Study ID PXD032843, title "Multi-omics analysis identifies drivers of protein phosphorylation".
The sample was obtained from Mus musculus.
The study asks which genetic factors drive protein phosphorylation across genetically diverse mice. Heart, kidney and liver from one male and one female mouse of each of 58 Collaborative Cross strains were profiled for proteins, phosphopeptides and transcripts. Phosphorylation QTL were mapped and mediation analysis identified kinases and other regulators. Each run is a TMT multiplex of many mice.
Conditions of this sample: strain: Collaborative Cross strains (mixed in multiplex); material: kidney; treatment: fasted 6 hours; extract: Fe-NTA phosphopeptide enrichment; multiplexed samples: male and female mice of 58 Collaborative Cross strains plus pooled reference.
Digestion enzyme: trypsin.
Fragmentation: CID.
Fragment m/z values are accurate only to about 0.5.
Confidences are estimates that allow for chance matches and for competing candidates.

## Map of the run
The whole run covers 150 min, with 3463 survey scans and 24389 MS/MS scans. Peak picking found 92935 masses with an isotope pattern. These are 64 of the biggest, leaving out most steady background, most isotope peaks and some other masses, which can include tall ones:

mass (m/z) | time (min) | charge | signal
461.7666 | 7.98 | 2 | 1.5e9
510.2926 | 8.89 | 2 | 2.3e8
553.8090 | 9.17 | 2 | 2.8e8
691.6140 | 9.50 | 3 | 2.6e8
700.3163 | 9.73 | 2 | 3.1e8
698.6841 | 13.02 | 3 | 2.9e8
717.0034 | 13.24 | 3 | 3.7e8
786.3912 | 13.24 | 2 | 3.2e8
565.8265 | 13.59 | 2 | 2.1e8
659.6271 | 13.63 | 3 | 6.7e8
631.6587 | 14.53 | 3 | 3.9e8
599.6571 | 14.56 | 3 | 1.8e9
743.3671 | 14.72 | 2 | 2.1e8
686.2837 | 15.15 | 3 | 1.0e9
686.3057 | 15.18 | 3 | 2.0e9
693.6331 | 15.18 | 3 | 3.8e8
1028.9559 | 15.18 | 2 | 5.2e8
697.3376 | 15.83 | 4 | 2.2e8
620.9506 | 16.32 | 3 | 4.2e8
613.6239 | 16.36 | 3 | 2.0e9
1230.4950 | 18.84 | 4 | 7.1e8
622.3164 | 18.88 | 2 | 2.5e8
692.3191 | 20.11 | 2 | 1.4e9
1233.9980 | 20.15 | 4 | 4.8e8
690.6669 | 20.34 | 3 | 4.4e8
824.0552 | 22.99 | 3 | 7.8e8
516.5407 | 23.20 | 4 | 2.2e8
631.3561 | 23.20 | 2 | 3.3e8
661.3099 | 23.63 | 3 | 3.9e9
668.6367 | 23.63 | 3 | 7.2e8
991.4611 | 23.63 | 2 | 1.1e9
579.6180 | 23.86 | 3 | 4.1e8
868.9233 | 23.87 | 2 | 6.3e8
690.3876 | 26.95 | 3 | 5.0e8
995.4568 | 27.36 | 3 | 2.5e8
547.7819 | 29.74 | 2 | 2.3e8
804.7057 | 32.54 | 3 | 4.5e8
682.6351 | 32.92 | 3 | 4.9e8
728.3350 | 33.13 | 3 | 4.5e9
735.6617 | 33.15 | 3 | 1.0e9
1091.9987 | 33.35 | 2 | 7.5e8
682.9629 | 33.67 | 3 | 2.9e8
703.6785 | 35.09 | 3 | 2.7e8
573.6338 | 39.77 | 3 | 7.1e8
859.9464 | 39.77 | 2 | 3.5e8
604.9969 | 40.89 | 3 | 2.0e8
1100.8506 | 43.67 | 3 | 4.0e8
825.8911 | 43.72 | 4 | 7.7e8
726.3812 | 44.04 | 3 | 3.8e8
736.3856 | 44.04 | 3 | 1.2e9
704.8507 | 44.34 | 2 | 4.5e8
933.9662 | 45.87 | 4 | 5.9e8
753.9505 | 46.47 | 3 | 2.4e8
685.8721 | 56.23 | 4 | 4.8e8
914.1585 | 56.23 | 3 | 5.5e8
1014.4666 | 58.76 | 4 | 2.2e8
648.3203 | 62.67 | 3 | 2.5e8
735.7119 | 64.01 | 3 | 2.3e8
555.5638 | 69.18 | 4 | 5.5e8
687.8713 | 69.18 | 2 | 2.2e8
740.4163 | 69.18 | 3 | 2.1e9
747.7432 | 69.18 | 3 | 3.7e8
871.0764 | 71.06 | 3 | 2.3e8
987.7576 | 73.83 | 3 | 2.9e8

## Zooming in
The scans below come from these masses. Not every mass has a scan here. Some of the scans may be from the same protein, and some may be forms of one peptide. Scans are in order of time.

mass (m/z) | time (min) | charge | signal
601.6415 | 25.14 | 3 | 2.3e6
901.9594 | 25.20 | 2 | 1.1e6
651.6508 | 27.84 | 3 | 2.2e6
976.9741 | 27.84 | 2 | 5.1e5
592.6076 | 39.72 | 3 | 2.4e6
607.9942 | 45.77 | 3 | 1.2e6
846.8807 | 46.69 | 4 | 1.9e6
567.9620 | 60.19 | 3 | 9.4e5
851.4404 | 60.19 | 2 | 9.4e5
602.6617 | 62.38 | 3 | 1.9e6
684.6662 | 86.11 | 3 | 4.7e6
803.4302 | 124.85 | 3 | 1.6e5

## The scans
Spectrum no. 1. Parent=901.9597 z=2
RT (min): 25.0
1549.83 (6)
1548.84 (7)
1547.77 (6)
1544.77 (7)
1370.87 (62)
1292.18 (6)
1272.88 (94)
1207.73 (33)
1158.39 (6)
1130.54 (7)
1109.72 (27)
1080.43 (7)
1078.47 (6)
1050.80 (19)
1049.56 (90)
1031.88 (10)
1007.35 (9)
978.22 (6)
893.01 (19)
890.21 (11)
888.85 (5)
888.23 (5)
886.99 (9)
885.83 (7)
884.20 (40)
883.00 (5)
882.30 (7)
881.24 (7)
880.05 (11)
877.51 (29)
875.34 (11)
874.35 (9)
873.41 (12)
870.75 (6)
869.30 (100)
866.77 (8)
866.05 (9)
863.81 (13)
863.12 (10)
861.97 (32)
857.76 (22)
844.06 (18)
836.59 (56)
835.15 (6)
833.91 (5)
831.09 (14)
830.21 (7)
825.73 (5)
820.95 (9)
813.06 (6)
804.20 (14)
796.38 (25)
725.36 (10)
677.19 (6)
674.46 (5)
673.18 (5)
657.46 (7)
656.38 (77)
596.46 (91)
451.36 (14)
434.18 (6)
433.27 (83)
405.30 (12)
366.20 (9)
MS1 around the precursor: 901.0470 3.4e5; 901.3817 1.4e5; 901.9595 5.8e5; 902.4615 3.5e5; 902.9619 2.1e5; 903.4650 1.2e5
ID: (+304.21)-QPGS(+79.97)PGVAEPGAPVR, 0.90
Source protein: Solute carrier family 35 (UDP-N-acetylglucosamine (UDP-GlcNAc) transporter), member 3 (Slc35a3, E9Q3V2)
Peaks accounted for: 405.30 a(1); 433.27 b(1); 434.18 b(1) isotope; 596.46 y(6); 656.38 b(4)-H3PO4; 657.46 b(4)-H3PO4 isotope; 725.36 y(7); 796.38 y(8); 877.51 y(9)-H2O; 893.01 p-H2O 2+; 1007.35 b(7); 1049.56 y(11); 1078.47 b(8); 1109.72 b(9)-H3PO4; 1207.73 b(9); 1272.88 y(14)-H3PO4; 1370.87 y(14)

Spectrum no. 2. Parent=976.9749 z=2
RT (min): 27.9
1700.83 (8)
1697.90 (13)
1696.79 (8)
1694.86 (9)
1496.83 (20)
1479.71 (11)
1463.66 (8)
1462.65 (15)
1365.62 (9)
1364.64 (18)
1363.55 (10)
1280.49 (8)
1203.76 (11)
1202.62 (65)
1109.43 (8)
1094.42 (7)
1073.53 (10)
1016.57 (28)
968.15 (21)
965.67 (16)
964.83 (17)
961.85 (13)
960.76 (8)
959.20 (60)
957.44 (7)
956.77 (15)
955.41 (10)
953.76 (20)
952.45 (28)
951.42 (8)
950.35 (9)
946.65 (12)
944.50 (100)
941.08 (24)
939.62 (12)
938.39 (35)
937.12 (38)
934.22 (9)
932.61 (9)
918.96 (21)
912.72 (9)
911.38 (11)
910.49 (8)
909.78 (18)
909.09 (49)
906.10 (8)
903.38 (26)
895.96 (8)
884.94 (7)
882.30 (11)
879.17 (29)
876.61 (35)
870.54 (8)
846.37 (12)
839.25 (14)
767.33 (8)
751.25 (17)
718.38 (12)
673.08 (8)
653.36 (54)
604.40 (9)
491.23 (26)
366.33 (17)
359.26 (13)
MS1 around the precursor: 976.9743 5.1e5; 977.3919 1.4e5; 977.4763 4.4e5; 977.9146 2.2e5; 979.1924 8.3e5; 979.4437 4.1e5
ID: (+304.21)-ADLNQGIGEPQS(+79.97)PSR, 0.98
Source protein: EF-hand domain-containing protein D2 (Efhd2, Q9D8Y0)
Peaks accounted for: 359.26 y(3); 491.23 b(2); 604.40 b(3); 653.36 y(6)-H3PO4; 718.38 b(4); 751.25 y(6); 839.25 y(8)-H3PO4; 846.37 b(5); 903.38 b(6); 952.45 y(9)-H3PO4; 968.15 p-H2O 2+; 1016.57 b(7); 1073.53 b(8); 1202.62 b(9); 1203.76 b(9) isotope; 1364.64 y(13)-H3PO4; 1365.62 y(13)-H3PO4 isotope; 1462.65 y(13); 1463.66 y(13) isotope; 1479.71 y(14)-H3PO4; 1496.83 b(12)-H3PO4

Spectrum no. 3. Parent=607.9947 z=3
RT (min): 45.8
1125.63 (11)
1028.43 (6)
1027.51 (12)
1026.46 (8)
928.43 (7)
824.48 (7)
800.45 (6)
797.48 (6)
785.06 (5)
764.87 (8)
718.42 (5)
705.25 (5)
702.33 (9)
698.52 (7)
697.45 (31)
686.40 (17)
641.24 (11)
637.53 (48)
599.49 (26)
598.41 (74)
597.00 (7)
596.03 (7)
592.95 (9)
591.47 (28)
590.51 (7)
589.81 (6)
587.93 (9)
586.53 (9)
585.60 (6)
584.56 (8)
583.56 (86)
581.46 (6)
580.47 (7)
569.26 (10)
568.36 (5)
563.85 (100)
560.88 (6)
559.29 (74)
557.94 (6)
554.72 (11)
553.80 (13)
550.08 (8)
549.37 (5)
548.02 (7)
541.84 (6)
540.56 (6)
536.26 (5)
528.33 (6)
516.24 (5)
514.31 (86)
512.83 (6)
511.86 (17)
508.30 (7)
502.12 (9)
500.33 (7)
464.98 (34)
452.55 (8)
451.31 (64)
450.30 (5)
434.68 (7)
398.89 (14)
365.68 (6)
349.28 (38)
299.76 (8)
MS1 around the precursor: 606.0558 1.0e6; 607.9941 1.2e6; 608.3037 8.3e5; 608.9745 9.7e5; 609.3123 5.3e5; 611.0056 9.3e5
ID: (+304.21)-T(+79.97)ISNPEVVM(+15.99)K(+304.21), 0.70 / (+304.21)-TIS(+79.97)NPEVVM(+15.99)K(+304.21), 0.30
Source protein: Afadin (Afdn, Q9QZQ1)
Peaks accounted for under the best match: 299.76 y(2) 2+; 349.28 y(3) 2+; 398.89 y(4) 2+; 451.31 y(1); 464.98 b(6)-H3PO4 2+; 511.86 y(6) 2+; 569.26 y(7) 2+; 580.47 y(2)-H2O; 598.41 y(2); 599.49 y(2) isotope; 637.53 b(9)-H3PO4 2+; 686.40 b(3); 697.45 y(3); 698.52 y(3) isotope; 800.45 b(4); 1026.46 b(6); 1125.63 b(7)

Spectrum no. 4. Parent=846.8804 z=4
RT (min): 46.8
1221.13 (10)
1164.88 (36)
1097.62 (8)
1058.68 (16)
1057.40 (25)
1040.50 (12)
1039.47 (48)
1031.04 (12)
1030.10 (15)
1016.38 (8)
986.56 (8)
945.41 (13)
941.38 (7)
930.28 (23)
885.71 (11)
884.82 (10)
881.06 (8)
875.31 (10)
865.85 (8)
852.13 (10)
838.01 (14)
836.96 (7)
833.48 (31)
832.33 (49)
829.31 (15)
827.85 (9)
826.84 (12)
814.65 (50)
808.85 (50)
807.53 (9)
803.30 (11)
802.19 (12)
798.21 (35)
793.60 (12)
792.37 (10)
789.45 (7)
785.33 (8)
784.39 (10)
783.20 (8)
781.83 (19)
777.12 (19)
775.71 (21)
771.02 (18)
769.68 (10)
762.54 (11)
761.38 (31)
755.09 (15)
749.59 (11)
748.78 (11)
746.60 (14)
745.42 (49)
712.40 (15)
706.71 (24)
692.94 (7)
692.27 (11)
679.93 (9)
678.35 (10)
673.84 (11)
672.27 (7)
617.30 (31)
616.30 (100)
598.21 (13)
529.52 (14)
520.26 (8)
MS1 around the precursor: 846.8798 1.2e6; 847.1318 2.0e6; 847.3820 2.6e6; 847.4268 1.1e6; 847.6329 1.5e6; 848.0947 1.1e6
ID: (+304.21)-GDGGST(+79.97)PTPGDSLQNPDTASEALSEPESQR, 0.60 / (+304.21)-GDGGSTPT(+79.97)PGDSLQNPDTASEALSEPESQR, 0.20 / (+304.21)-GDGGS(+79.97)TPTPGDSLQNPDTASEALSEPESQR, 0.05
Source protein: Mitoguardin 2 (Miga2, Q8BK03)
Peaks accounted for under the best match: 616.30 y(5); 617.30 y(5) isotope; 678.35 b(5); 745.42 y(6); 746.60 y(6) isotope; 761.38 b(6)-H3PO4; 762.54 b(6)-H3PO4 isotope; 808.85 y(15) 2+; 832.33 y(7); 833.48 y(7) isotope; 865.85 y(16) 2+; 884.82 b(15) 2+ or b(16)-H3PO4 2+; 930.28 y(17) 2+; 945.41 y(8); 986.56 y(18) 2+; 1016.38 y(9); 1030.10 y(19) 2+; 1039.47 b(8)-H2O; 1040.50 b(8)-H2O isotope; 1057.40 b(8); 1164.88 y(22) 2+

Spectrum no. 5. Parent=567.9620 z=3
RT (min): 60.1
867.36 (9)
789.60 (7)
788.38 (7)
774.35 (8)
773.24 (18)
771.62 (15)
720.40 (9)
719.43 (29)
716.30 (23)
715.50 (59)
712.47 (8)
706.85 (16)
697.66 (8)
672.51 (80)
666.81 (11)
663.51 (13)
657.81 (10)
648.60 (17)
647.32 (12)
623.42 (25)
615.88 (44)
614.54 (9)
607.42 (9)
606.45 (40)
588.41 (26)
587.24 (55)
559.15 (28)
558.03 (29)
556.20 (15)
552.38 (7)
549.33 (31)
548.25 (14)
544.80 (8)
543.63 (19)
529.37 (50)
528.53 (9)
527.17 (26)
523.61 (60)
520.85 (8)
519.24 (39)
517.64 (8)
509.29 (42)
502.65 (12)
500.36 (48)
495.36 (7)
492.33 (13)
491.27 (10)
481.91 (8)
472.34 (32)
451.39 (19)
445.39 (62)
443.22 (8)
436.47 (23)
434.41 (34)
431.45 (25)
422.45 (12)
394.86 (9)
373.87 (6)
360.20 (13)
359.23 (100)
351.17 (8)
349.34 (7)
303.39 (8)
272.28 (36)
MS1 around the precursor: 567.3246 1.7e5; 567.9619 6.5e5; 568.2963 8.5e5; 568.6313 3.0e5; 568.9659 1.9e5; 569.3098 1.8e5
ID: (+304.21)-TLSIS(+79.97)TQDLSPR, 0.85 / (+304.21)-TLSIST(+79.97)QDLSPR, 0.10
Source protein: Kinesin light chain 3 (Klc3, Q91W40)
Peaks accounted for under the best match: 272.28 y(2); 349.34 y(6)-H2O 2+; 359.23 y(3); 360.20 y(3) isotope; 443.22 y(8)-H3PO4 2+; 445.39 b(6)-H3PO4 2+; 472.34 y(4); 492.33 y(8) 2+; 509.29 b(7)-H3PO4 2+; 519.24 b(2); 587.24 y(5); 606.45 b(3); 607.42 b(3) isotope; 615.88 b(8) 2+; 623.42 b(9)-H3PO4 2+; 663.51 b(9)-H2O 2+; 666.81 b(10)-H3PO4 2+; 672.51 b(9) 2+; 715.50 y(6); 719.43 b(4); 720.40 b(4) isotope; 788.38 b(5)-H3PO4

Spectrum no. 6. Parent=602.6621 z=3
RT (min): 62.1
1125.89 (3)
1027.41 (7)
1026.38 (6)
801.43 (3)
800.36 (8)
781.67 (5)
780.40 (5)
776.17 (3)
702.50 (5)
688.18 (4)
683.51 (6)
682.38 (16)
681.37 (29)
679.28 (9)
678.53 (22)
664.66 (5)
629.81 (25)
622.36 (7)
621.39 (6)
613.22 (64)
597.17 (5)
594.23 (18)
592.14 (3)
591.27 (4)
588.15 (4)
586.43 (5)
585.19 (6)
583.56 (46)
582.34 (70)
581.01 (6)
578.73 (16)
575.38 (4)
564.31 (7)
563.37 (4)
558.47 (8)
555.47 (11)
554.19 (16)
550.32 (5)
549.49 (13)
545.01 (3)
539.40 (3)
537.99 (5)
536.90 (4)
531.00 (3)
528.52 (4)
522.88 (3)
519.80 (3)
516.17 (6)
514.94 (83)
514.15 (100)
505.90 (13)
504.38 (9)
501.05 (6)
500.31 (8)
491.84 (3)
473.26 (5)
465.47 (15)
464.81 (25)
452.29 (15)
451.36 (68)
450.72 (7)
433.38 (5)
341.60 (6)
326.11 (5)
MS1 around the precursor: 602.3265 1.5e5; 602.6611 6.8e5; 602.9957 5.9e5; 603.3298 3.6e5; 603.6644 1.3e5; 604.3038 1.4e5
ID: (+304.21)-TIS(+79.97)NPEVVMK(+304.21), 0.75 / (+304.21)-T(+79.97)ISNPEVVMK(+304.21), 0.20
Source protein: Afadin (Afdn, Q9QZQ1)
Peaks accounted for under the best match: 451.36 y(1); 452.29 y(1) isotope; 464.81 b(6)-H3PO4 2+; 514.15 b(6) 2+ or b(7)-H3PO4 2+; 554.19 b(7)-H2O 2+; 582.34 y(2); 613.22 b(8) 2+; 629.81 b(9)-H3PO4 2+; 678.53 b(9) 2+; 681.37 y(3); 682.38 y(3) isotope; 702.50 b(4)-H3PO4; 780.40 y(4); 800.36 b(4); 801.43 b(4) isotope; 1026.38 b(6)

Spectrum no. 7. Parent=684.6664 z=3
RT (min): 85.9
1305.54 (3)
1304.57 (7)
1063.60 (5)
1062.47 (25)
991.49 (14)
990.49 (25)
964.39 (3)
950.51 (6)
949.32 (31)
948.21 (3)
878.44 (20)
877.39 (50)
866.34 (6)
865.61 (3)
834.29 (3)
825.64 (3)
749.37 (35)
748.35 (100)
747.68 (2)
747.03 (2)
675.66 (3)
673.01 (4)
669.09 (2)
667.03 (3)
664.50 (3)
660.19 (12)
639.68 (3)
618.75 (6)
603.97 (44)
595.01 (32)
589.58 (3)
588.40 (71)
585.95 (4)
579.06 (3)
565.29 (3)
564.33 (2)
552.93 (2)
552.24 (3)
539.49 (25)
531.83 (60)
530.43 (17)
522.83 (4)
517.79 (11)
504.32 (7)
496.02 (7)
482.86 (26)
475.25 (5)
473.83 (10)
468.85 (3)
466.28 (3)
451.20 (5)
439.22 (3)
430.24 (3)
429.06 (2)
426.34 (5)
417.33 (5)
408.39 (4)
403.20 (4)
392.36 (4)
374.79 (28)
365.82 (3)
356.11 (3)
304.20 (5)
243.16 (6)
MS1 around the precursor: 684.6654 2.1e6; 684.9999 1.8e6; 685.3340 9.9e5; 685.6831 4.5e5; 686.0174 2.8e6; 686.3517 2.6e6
ID: (+304.21)-SS(+79.97)STSDILEPFTVER, 0.40 / (+304.21)-SSS(+79.97)TSDILEPFTVER, 0.25 / (+304.21)-S(+79.97)SSTSDILEPFTVER, 0.15 / (+304.21)-SSSTS(+79.97)DILEPFTVER, 0.10
Source protein: Ral GTPase-activating protein subunit alpha-1 (Ralgapa1, Q6GYP7)
Peaks accounted for under the best match: 304.20 y(2); 374.79 y(6) 2+; 392.36 b(1); 403.20 y(3); 439.22 y(7) 2+; 482.86 b(7)-H3PO4 2+; 504.32 y(4); 531.83 b(7) 2+; 539.49 b(8)-H3PO4 2+; 552.24 y(9) 2+; 588.40 b(8) 2+; 603.97 b(9)-H3PO4 2+; 748.35 y(6); 749.37 y(6) isotope; 834.29 b(5); 877.39 y(7); 878.44 y(7) isotope; 949.32 b(6); 950.51 b(6) isotope; 964.39 b(7)-H3PO4; 990.49 y(8); 991.49 y(8) isotope; 1062.47 b(7); 1063.60 b(7) isotope; 1304.57 b(9)

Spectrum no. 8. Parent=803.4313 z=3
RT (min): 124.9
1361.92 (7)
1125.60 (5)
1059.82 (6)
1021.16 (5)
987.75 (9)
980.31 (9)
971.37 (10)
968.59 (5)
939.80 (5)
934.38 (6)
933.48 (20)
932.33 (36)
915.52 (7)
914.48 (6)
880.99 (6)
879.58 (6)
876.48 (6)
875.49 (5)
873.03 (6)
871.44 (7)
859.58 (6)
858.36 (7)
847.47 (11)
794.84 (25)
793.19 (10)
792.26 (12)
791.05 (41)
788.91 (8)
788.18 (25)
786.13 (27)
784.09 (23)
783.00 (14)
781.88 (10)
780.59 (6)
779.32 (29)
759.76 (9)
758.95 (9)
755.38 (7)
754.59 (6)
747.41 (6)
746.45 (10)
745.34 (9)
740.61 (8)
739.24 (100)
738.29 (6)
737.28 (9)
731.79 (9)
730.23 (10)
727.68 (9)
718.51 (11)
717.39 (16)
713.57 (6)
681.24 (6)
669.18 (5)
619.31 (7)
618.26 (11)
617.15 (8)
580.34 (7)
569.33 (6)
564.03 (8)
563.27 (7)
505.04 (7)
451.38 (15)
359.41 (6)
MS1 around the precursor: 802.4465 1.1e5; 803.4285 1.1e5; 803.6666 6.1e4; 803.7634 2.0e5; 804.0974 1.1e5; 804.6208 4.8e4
ID: (+304.21)-EALVSQPSS(+79.97)PGLLQSLLER, 0.85 / (+304.21)-EALVSQPS(+79.97)SPGLLQSLLER, 0.15
Source protein: Lysine-specific demethylase 5C (Kdm5c, P41230)
Peaks accounted for under the best match: 563.27 y(10) 2+; 617.15 y(5); 618.26 b(3); 717.39 b(4); 730.23 y(13)-NH3 2+ or y(13)-H2O 2+; 739.24 y(13) 2+; 745.34 y(6); 847.47 b(14)-H3PO4 2+; 858.36 y(7); 914.48 b(6)-H2O; 932.33 b(6); 933.48 b(6) isotope; 939.80 b(15) 2+; 971.37 y(8); 987.75 y(18) 2+ or b(16)-H2O 2+; 1125.60 y(10)

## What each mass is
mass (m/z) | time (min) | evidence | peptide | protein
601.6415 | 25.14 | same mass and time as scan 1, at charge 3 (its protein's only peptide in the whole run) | (+304.21)-QPGS(+79.97)PGVAEPGAPVR | Slc35a3 (rests on one peptide)
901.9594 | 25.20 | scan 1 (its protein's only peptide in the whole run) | (+304.21)-QPGS(+79.97)PGVAEPGAPVR | Slc35a3 (rests on one peptide)
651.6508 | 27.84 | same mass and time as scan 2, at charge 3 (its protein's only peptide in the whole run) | (+304.21)-ADLNQGIGEPQS(+79.97)PSR | Efhd2 (rests on one peptide)
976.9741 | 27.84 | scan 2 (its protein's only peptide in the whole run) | (+304.21)-ADLNQGIGEPQS(+79.97)PSR | Efhd2 (rests on one peptide)
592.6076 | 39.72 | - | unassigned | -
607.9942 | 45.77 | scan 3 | (+304.21)-T(+79.97)ISNPEVVM(+15.99)K(+304.21) (site uncertain) | Afdn
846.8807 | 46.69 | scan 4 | (+304.21)-GDGGST(+79.97)PTPGDSLQNPDTASEALSEPESQR (site uncertain) | Miga2
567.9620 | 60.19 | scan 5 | (+304.21)-TLSIS(+79.97)TQDLSPR (site uncertain) | Klc3
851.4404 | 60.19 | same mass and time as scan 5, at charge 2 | (+304.21)-TLSIS(+79.97)TQDLSPR (site uncertain) | Klc3
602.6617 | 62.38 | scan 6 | (+304.21)-TIS(+79.97)NPEVVMK(+304.21) (site uncertain) | Afdn
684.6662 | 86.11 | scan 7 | (+304.21)-SS(+79.97)STSDILEPFTVER (site uncertain) | Ralgapa1
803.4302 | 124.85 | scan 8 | (+304.21)-EALVSQPSS(+79.97)PGLLQSLLER (site uncertain) | Kdm5c